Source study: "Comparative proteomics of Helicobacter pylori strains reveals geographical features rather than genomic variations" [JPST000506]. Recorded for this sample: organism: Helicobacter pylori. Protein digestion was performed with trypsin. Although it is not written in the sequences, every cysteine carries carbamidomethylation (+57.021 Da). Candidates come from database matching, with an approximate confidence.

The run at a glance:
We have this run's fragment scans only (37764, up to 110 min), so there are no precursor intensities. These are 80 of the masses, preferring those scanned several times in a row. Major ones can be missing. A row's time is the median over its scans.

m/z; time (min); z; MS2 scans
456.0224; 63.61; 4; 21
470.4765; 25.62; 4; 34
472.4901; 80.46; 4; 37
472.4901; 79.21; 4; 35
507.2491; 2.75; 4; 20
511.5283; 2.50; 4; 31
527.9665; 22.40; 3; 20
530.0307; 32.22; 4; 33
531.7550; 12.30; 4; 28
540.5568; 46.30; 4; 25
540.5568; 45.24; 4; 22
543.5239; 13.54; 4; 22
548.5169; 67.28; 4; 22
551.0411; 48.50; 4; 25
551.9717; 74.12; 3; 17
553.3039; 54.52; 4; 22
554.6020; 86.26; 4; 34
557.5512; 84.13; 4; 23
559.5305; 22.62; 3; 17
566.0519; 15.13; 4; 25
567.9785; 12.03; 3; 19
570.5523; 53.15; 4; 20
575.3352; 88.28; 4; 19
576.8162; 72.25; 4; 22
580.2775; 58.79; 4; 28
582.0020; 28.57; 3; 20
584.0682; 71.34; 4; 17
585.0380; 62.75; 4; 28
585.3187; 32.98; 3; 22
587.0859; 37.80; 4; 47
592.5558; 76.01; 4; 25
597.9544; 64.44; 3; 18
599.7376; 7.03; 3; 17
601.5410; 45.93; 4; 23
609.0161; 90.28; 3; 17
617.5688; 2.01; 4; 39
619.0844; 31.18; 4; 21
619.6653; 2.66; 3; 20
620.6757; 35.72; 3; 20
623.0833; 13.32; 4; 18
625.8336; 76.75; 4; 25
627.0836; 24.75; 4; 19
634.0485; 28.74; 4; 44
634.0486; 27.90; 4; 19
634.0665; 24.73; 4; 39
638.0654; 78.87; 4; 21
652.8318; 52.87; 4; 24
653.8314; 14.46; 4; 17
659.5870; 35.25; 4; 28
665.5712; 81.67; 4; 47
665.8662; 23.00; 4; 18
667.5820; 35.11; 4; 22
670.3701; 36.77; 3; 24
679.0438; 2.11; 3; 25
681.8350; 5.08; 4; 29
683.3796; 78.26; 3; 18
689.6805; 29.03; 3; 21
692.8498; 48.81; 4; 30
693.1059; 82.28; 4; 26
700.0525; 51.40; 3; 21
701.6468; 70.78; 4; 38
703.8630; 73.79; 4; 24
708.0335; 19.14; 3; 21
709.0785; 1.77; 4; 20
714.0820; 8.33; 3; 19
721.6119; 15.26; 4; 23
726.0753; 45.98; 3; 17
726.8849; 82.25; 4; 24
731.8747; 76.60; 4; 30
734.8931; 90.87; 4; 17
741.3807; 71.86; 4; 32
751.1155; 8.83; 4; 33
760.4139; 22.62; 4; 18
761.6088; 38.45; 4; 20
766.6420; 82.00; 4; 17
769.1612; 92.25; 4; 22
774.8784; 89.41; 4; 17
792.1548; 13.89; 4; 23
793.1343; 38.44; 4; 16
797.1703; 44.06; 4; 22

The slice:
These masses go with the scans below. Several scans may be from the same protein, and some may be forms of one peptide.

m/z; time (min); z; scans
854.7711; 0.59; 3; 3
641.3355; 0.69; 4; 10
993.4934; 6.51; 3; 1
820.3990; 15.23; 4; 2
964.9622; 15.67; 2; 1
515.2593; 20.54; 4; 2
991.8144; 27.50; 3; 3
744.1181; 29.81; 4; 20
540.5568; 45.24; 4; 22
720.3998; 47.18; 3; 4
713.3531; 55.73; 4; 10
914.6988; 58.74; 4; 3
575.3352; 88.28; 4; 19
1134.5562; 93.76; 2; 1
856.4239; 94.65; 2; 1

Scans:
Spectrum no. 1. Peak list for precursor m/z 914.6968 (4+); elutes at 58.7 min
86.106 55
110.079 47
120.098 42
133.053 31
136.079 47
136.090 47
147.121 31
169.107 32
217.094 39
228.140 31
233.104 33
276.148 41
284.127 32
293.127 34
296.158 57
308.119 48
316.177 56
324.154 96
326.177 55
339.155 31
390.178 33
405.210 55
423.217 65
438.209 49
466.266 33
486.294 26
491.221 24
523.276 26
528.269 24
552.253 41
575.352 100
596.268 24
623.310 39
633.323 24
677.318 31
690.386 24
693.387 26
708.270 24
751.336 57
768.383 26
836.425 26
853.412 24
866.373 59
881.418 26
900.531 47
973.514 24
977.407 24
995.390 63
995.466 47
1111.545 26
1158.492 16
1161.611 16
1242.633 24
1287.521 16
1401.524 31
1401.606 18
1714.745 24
Proposed peptide: HWVEAQDEYENLFCVVNSHAITLPIDPAFLK
How sure: 90%
Protein: Tryptophan--tRNA ligase (trpS, A0AAE7P6T2)
Peak identities: y5+ 575.352 | y6+ 690.386 | y8+ 900.531 | y29+++ 1111.545 | b3+ 423.217 | b4+ 552.253 | b6+ 751.336 | b7+ 866.373 | b9+ 1158.492 | b10+ 1287.521 | b3-H2O+ 405.210 | b8-H2O+ 977.407 | internal-VNSH 438.209

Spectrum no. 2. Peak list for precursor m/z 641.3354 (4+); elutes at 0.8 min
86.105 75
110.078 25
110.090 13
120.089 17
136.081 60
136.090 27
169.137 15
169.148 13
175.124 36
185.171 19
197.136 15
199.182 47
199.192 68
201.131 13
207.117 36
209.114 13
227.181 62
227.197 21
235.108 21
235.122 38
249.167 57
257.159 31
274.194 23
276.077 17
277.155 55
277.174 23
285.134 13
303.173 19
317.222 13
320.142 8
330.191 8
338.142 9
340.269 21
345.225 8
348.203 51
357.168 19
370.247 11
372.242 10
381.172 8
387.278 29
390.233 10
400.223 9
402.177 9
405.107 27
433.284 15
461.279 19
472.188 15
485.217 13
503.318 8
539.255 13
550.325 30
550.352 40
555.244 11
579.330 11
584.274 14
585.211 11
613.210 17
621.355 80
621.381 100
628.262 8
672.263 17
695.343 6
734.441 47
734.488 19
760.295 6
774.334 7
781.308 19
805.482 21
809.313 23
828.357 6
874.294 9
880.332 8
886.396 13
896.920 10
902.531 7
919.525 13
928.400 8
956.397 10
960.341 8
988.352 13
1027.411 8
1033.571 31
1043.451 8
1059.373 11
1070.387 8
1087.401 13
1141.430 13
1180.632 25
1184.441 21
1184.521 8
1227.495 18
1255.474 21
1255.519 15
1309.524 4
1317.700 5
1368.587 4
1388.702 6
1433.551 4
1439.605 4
Proposed peptide: LILYAPVCDEAHFNNAIAYLVR
How sure: 90%
Protein: L-glutamate gamma-semialdehyde dehydrogenase (F7218_02085, A0A7K1NZN3)
Peak identities: y3+ 387.278 | y4+ 550.325 | y5+ 621.381 | y6+ 734.441 | y7+ 805.482 | y8+ 919.525 | y9+ 1033.571 | y10+ 1180.632 | y11+ 1317.700 | y15++ 896.920 | b4+ 503.318 | y2-NH3+ 257.159 | y3-NH3+ 370.247 | a2+ 199.182

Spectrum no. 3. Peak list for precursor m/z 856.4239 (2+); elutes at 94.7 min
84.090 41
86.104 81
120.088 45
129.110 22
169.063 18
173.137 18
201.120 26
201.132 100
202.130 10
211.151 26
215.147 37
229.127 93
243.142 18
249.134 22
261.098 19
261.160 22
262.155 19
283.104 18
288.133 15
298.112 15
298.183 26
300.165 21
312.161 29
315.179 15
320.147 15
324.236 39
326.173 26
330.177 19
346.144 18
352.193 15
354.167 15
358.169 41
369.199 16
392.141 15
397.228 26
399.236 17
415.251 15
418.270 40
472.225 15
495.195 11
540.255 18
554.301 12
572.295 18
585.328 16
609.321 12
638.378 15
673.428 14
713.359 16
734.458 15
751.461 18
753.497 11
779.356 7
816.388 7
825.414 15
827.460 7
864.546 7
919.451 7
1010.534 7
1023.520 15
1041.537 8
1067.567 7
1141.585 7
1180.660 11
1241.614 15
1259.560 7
Proposed peptide: DLELTVESFMESIAK
How sure: 45%
Protein: L-glutamate gamma-semialdehyde dehydrogenase (F7218_02085, A0A7K1NZN3), if the peptide is right
Peak identities: y4+ 418.270 | y7+ 825.414 | y11+ 1241.614 | b5+ 572.295 | a2+ 201.120

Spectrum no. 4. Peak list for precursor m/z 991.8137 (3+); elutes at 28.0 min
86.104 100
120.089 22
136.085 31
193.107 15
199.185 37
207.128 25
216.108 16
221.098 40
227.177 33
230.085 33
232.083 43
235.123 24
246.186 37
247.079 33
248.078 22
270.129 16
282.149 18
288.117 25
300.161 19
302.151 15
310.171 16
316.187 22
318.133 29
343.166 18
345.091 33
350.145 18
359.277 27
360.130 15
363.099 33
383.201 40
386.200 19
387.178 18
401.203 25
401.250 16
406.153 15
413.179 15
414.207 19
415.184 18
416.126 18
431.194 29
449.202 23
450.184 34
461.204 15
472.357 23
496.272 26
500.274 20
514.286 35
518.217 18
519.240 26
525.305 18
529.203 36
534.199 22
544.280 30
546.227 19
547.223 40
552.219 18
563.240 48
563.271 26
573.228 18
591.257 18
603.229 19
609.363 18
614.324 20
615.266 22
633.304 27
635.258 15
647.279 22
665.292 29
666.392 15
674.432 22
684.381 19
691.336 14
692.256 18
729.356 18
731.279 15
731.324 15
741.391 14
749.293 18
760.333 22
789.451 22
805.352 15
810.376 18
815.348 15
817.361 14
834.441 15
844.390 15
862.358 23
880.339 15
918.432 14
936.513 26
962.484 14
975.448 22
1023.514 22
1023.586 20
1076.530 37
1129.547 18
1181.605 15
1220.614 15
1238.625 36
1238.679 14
Proposed peptide: LLGETLGYDNIACSDIGGTSFDMALIVK
How sure: 90%
Protein: Acetone carboxylase subunit beta (BB432_03205, A0AAX0RI66)
Peak identities: y2+ 246.186 | y4+ 472.357 | y6+ 674.432 | y7+ 789.451 | y8+ 936.513 | y11+ 1181.605 | y12+ 1238.625 | b2+ 227.177 | b5+ 514.286 | b7+ 684.381 | b9+ 962.484 | b10+ 1076.530 | y12-H2O+ 1220.614 | b5-H2O+ 496.272 | b6-H2O+ 609.363 | b7-H2O+ 666.392

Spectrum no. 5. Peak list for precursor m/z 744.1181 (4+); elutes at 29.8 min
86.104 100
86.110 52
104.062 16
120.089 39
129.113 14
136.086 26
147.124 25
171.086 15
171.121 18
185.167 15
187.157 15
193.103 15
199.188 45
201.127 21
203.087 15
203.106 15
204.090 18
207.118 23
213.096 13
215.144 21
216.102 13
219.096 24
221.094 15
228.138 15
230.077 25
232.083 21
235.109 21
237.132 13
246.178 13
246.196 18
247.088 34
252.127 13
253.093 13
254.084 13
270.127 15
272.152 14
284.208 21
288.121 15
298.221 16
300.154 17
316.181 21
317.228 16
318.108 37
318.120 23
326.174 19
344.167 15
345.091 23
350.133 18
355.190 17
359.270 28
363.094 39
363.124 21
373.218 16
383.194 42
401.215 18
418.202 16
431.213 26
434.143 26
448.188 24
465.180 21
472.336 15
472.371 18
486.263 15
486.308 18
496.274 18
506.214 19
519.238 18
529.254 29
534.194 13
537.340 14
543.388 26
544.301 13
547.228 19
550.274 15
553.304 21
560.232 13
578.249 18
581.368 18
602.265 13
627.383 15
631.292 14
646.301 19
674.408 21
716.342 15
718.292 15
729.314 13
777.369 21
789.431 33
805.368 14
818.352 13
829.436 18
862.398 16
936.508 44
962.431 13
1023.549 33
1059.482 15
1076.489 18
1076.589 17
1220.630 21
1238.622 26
Proposed peptide: LLGETLGYDNIACSDIGGTSFDMALIVK
How sure: 90%
Protein: Acetone carboxylase subunit beta (BB432_03205, A0AAX0RI66)
Peak identities: y2+ 246.178 | y3+ 359.270 | y5+ 543.388 | y8+ 936.508 | y9+ 1023.549 | y12+ 1238.622 | b6+ 627.383 | y12-H2O+ 1220.630 | b5-H2O+ 496.274 | b8-H2O+ 829.436 | b10-NH3+ 1059.482

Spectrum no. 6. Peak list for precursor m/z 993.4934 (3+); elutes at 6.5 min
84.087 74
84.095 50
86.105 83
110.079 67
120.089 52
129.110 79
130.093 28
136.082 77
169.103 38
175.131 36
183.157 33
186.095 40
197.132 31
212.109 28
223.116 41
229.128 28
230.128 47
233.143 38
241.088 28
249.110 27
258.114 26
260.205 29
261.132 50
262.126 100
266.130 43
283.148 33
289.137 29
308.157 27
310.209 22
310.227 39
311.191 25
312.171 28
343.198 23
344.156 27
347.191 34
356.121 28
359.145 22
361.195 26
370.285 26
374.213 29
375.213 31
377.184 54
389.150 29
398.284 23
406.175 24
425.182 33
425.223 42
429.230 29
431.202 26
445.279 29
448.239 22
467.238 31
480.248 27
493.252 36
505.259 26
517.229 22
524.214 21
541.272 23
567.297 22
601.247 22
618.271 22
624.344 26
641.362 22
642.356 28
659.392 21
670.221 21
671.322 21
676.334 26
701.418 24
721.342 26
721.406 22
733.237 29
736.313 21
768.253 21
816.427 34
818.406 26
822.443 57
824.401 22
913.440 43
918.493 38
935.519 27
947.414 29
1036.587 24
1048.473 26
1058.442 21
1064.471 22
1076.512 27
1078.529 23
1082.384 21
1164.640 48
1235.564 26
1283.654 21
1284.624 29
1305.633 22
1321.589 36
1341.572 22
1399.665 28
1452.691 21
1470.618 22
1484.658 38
Proposed peptide: KVGIFNYITQFVNIHQEEEDENALK
How sure: 90%
Protein: L-glutamate gamma-semialdehyde dehydrogenase (F7218_02085, A0A7K1NZN3)
Peak identities: y4+ 445.279 | y8+ 947.414 | y11+ 1341.572 | b4+ 398.284 | b6+ 659.392 | b7+ 822.443 | b8+ 935.519 | b9+ 1036.587 | b10+ 1164.640 | b6-NH3+ 642.356 | b8-NH3+ 918.493

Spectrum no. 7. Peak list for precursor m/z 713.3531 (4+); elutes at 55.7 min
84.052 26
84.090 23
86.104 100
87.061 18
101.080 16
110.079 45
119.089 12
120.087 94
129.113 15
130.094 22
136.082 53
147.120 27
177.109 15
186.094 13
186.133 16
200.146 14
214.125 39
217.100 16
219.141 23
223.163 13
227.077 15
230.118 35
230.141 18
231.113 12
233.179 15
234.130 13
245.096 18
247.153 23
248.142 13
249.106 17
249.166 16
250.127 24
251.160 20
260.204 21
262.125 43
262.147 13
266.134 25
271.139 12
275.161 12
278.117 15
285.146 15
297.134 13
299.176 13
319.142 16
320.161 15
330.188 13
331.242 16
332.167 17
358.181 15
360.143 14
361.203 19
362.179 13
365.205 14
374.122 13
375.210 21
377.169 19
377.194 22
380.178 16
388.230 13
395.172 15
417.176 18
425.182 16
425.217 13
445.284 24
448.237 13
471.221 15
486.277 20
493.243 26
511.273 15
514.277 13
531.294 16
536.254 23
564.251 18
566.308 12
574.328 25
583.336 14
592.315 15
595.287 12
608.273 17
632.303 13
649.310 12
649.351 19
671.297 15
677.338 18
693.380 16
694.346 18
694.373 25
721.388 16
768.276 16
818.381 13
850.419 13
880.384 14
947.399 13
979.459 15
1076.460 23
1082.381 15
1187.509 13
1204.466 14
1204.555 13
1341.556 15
Proposed peptide: VGIFNYITQFVNIHQEEEDENALK
How sure: 90%
Protein: L-glutamate gamma-semialdehyde dehydrogenase (F7218_02085, A0A7K1NZN3)
Peak identities: y4+ 445.284 | y5+ 574.328 | y7+ 818.381 | y9+ 1076.460 | y10+ 1204.555 | y11++ 671.297 | b5+ 531.294 | b6+ 694.346 | y10-NH3+ 1187.509 | b6-NH3+ 677.338

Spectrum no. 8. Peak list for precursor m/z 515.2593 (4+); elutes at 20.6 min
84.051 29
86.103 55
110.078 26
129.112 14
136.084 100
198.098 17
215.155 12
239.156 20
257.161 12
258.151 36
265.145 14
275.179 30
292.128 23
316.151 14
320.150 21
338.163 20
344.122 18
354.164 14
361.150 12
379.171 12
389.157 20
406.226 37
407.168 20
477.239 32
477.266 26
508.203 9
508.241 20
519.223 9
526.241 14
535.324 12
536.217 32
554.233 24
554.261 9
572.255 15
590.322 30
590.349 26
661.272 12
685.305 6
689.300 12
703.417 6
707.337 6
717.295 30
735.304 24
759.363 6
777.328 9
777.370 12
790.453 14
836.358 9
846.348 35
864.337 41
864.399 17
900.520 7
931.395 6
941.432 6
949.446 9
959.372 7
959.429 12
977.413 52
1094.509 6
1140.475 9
Proposed peptide: EAHSFYELYQSLIAMQK
How sure: 90%
Protein: Histidine kinase (HPATCC43504_00038, A0AAD1DB59)
Peak identities: y5+ 590.322 | y6+ 703.417 | y7+ 790.453 | b5+ 572.255 | b6+ 735.304 | b7+ 864.337 | y2-H2O+ 257.161 | b4-H2O+ 407.168 | b5-H2O+ 554.233 | b6-H2O+ 717.295 | b7-H2O+ 846.348 | b8-H2O+ 959.429 | a7+ 836.358

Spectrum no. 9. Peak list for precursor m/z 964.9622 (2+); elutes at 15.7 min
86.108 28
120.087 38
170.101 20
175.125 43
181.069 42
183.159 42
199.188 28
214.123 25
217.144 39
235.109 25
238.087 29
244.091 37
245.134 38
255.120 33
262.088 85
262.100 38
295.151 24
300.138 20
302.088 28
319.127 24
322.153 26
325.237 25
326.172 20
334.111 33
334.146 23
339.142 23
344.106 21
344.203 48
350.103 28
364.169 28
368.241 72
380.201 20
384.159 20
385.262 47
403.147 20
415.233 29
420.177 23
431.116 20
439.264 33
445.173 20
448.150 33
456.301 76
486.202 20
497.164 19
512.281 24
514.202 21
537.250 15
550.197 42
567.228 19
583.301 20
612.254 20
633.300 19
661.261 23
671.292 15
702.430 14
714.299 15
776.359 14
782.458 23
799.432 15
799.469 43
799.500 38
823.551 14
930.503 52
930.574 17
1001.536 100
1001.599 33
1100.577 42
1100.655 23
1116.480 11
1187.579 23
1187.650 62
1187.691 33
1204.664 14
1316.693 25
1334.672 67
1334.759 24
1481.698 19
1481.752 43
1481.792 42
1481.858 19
Proposed peptide: NM[Oxidation]GEFFSVAMPFVAPLR
How sure: 90%
Protein: Polyamine aminopropyltransferase (speE, A0AAE7P6F9)
Peak identities: y3+ 385.262 | y4+ 456.301 | y6+ 702.430 | y7+ 799.469 | y11+ 1187.650 | y13+ 1481.792 | b2+ 262.088 | b4+ 448.150 | y4-NH3+ 439.264 | y7-NH3+ 782.458 | y12-H2O+ 1316.693 | b4-NH3+ 431.116 | internal-AMP 300.138 | internal-PFVA 415.233

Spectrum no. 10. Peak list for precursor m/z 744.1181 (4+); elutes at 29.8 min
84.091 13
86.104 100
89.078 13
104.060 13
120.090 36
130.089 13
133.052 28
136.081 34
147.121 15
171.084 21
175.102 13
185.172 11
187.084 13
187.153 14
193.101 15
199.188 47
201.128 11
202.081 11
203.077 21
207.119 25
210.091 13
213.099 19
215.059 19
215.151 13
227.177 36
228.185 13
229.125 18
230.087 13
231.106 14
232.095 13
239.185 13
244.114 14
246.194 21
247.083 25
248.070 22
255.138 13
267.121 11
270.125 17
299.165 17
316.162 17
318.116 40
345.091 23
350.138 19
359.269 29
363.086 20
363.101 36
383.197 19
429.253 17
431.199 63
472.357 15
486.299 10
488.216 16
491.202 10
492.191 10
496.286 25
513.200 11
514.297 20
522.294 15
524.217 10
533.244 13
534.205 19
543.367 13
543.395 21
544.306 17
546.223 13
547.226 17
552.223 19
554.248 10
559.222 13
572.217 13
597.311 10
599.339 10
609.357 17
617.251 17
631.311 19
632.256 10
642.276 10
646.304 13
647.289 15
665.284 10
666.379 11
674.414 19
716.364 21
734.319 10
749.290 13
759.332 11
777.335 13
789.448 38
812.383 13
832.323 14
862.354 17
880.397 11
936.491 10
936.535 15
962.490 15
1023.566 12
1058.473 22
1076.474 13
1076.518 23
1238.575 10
The same precursor as scan 5 and at about the same time. Shared peaks include scan 5's y3+, y5+ and y9+.
Proposed peptide: LLGETLGYDNIACSDIGGTSFDMALIVK
How sure: 90%
Protein: Acetone carboxylase subunit beta (BB432_03205, A0AAX0RI66)
Peak identities: y3+ 359.269 | y4+ 472.357 | y5+ 543.395 | y6+ 674.414 | y7+ 789.448 | y8+ 936.535 | y9+ 1023.566 | b2+ 227.177 | b5+ 514.297 | b9+ 962.490 | b10+ 1076.518 | y1-NH3+ 130.089 | b5-H2O+ 496.286 | b6-H2O+ 609.357 | b7-H2O+ 666.379 | a5+ 486.299

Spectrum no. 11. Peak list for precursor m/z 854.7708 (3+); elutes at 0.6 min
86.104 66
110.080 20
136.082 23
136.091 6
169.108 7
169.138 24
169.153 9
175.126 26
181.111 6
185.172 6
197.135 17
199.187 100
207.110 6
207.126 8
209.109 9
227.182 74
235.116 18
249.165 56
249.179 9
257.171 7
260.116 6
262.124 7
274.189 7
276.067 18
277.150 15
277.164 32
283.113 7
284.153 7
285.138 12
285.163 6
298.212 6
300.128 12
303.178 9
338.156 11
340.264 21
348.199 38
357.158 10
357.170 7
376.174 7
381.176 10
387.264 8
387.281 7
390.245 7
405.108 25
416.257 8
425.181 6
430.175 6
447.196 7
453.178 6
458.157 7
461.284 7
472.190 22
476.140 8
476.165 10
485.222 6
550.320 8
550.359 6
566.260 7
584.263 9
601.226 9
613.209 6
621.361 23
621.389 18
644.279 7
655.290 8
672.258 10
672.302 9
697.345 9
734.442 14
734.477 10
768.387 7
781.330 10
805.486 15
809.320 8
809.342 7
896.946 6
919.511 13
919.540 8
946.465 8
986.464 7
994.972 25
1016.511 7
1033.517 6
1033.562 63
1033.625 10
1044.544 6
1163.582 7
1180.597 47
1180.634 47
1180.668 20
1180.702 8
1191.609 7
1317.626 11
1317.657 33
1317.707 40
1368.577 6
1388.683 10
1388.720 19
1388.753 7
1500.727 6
Same neutral mass as scan 2, in a different charge state and at about the same time. The peaks in common include scan 2's y4+, y6+, y7+, y8+, y9+, y10+ and y11+.
Proposed peptide: LILYAPVCDEAHFNNAIAYLVR
How sure: 99%
Protein: L-glutamate gamma-semialdehyde dehydrogenase (F7218_02085, A0A7K1NZN3)
Peak identities: y2+ 274.189 | y3+ 387.264 | y4+ 550.320 | y5+ 621.361 | y6+ 734.442 | y7+ 805.486 | y8+ 919.540 | y9+ 1033.562 | y10+ 1180.634 | y11+ 1317.707 | y12+ 1388.753 | y16++ 946.465 | y17++ 994.972 | b3+ 340.264 | y13-NH3+ 1500.727 | y17-NH3++ 986.464

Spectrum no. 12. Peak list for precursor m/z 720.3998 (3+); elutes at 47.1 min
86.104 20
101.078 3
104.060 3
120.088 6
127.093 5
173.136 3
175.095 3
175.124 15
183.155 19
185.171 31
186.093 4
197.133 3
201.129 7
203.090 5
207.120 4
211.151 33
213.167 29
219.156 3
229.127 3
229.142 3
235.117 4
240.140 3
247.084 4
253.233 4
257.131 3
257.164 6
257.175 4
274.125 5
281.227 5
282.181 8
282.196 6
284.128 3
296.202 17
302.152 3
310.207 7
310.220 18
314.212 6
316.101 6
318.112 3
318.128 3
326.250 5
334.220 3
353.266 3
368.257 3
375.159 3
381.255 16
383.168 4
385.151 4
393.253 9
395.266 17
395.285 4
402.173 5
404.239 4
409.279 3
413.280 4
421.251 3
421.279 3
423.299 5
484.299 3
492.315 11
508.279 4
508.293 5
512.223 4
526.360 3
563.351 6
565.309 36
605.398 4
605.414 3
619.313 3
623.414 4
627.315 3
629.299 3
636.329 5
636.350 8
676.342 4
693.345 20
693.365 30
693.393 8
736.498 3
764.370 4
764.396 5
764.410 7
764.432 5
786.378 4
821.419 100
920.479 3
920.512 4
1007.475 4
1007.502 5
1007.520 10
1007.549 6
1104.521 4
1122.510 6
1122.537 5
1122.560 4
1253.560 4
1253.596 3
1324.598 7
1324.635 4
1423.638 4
Proposed peptide: LVLSLPLVAMDSVGAGAGSFVR
How sure: 99%
Protein: Acetone carboxylase subunit beta (BB432_03205, A0AAX0RI66)
Peak identities: y3+ 421.251 | y4+ 508.293 | y5+ 565.309 | y6+ 636.350 | y7+ 693.365 | y8+ 764.410 | y9+ 821.419 | y10+ 920.479 | y11+ 1007.520 | y12+ 1122.560 | y13+ 1253.596 | y14+ 1324.635 | b4+ 413.280 | b5+ 526.360 | b6+ 623.414 | b7+ 736.498 | y2-NH3+ 257.164 | y6-NH3+ 619.313 | y7-NH3+ 676.342 | b4-H2O+ 395.266 | b6-H2O+ 605.398 | internal-VAM 302.152 | internal-AMD 318.112 | internal-LPLV 423.299 | internal-PLVAMD 627.315

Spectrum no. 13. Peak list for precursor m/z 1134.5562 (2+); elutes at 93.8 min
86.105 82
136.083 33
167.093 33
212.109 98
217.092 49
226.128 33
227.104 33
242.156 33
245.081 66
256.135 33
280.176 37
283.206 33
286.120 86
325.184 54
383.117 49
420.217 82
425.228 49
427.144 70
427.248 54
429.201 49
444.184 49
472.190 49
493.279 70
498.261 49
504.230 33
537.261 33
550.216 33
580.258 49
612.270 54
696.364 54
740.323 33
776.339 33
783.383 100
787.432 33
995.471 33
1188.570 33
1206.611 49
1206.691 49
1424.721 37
Proposed peptide: DESSAILQAFPNLVSYIEGSK
How sure: 90%
Protein: Bifunctional enzyme IspD/IspF (ispDF, A0AAE7ASN1)
Peak identities: y4+ 420.217 | y6+ 696.364 | y7+ 783.383 | y13+ 1424.721 | b2+ 245.081

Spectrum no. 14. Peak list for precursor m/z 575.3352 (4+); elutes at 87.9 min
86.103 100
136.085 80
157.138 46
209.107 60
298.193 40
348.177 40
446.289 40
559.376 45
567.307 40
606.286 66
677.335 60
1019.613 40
Proposed peptide: AHQSLSAIPLSSSLYAIISVLK
How sure: 30%
Other contenders: AHQSLSAIPISSSLYAIISVLK (prob. 30%)
Protein: 50S ribosomal protein L22 (EGV97_06070, A0A1V3AZA5), if the peptide is right
Peak identities (top candidate): y4+ 446.289 | y5+ 559.376 | b2+ 209.107 | b7++ 348.177 | b7-H2O+ 677.335

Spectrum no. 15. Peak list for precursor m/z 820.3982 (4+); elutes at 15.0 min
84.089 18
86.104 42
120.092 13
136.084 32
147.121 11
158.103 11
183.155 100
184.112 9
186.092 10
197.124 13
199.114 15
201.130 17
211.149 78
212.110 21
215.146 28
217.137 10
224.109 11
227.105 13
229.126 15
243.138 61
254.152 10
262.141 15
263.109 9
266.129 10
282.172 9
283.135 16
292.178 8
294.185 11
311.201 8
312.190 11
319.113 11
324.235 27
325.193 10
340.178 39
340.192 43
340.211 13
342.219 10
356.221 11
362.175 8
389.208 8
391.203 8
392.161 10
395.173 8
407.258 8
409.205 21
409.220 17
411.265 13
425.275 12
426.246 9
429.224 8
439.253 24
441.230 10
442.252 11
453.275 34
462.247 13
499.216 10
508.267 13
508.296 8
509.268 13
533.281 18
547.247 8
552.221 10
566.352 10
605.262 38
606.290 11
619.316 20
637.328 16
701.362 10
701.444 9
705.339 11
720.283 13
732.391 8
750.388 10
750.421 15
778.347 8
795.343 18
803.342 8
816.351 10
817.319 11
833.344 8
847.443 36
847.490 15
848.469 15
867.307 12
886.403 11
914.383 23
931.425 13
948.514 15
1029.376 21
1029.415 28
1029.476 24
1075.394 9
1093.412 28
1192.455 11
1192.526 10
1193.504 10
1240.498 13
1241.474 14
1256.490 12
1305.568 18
Proposed peptide: NAPILELYPEM[Oxidation]DGRFEDPNLTPLEVFDK
How sure: 90%
Protein: L-glutamate gamma-semialdehyde dehydrogenase (F7218_02085, A0A7K1NZN3)
Peak identities: y2+ 262.141 | y3+ 409.205 | y4+ 508.267 | y5+ 637.328 | y6+ 750.388 | y7+ 847.443 | y8+ 948.514 | b3+ 283.135 | y3-H2O+ 391.203 | y5-H2O+ 619.316 | y6-H2O+ 732.391

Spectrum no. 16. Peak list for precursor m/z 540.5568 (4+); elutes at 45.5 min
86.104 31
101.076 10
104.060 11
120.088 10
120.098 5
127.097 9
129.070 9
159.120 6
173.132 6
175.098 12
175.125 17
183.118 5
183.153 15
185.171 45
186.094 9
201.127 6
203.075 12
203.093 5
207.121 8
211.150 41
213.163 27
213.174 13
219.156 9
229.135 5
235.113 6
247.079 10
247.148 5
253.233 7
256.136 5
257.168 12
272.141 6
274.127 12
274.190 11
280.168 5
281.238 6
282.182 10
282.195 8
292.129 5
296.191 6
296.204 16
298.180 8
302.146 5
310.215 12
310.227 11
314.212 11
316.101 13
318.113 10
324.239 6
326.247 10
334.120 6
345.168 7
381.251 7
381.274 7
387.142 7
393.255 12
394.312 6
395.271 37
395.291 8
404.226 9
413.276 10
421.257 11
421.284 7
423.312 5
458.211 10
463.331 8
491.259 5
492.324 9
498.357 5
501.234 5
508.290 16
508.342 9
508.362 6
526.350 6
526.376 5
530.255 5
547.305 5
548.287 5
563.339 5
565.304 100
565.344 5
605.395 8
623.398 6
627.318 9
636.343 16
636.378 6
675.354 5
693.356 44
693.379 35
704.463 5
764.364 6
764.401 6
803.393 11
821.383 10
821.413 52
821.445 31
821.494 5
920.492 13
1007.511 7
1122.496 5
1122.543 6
The same neutral mass as scan 12, in a different charge state, but 2 min earlier. Recurring here: that scan's y5+, y6+, y7+, y8+, y9+, y10+, y11+ and y12+.
Proposed peptide: LVLSLPLVAMDSVGAGAGSFVR
How sure: 99%
Protein: Acetone carboxylase subunit beta (BB432_03205, A0AAX0RI66)
Peak identities: y2+ 274.190 | y3+ 421.257 | y4+ 508.290 | y5+ 565.304 | y6+ 636.343 | y7+ 693.379 | y8+ 764.401 | y9+ 821.413 | y10+ 920.492 | y11+ 1007.511 | y12+ 1122.543 | b2+ 213.163 | b3+ 326.247 | b4+ 413.276 | b5+ 526.350 | y3-NH3+ 404.226 | y4-NH3+ 491.259 | y5-H2O+ 547.305 | y5-NH3+ 548.287 | y7-H2O+ 675.354 | b4-H2O+ 395.271 | b5-H2O+ 508.342 | b6-H2O+ 605.395 | internal-GSF 292.129 | internal-AMD 318.113 | internal-PLVA 381.251 | internal-PLVAMD 627.318

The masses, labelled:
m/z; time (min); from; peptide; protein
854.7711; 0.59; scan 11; LILYAPVCDEAHFNNAIAYLVR; L-glutamate gamma-semialdehyde dehydrogenase (A0A7K1NZN3)
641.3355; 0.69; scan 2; LILYAPVCDEAHFNNAIAYLVR; L-glutamate gamma-semialdehyde dehydrogenase (A0A7K1NZN3)
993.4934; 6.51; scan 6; KVGIFNYITQFVNIHQEEEDENALK; L-glutamate gamma-semialdehyde dehydrogenase (A0A7K1NZN3)
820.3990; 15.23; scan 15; NAPILELYPEM[Oxidation]DGRFEDPNLTPLEVFDK; L-glutamate gamma-semialdehyde dehydrogenase (A0A7K1NZN3)
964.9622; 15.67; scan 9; NM[Oxidation]GEFFSVAMPFVAPLR; speE
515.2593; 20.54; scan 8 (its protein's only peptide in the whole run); EAHSFYELYQSLIAMQK; Histidine kinase (A0AAD1DB59) (rests on one peptide)
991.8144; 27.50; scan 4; LLGETLGYDNIACSDIGGTSFDMALIVK; Acetone carboxylase subunit beta (A0AAX0RI66)
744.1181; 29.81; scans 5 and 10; LLGETLGYDNIACSDIGGTSFDMALIVK; Acetone carboxylase subunit beta (A0AAX0RI66)
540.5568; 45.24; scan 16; LVLSLPLVAMDSVGAGAGSFVR; Acetone carboxylase subunit beta (A0AAX0RI66)
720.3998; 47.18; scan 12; LVLSLPLVAMDSVGAGAGSFVR; Acetone carboxylase subunit beta (A0AAX0RI66)
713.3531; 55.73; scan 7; VGIFNYITQFVNIHQEEEDENALK; L-glutamate gamma-semialdehyde dehydrogenase (A0A7K1NZN3)
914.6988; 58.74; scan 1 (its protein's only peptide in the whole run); HWVEAQDEYENLFCVVNSHAITLPIDPAFLK; trpS (rests on one peptide)
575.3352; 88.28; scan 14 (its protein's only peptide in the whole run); AHQSLSAIPLSSSLYAIISVLK (only a guess); 50S ribosomal protein L22 (A0A1V3AZA5), if the peptide is right (rests on one peptide)
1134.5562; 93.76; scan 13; DESSAILQAFPNLVSYIEGSK; ispDF
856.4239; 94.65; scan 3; DLELTVESFMESIAK (only a guess); L-glutamate gamma-semialdehyde dehydrogenase (A0A7K1NZN3), if the peptide is right

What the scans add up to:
- Scans 2, 6, 7, 11 and 15: 4 peptides of L-glutamate gamma-semialdehyde dehydrogenase (F7218_02085, A0A7K1NZN3). These scans cover residues 388-409, 502-529 and 952-976 of its 1185 residues. Scan 3 may belong here too.
- Scans 4, 5, 10, 12 and 16: 2 peptides of Acetone carboxylase subunit beta (BB432_03205, A0AAX0RI66). These scans cover residues 290-317 and 331-352 of its 713 residues.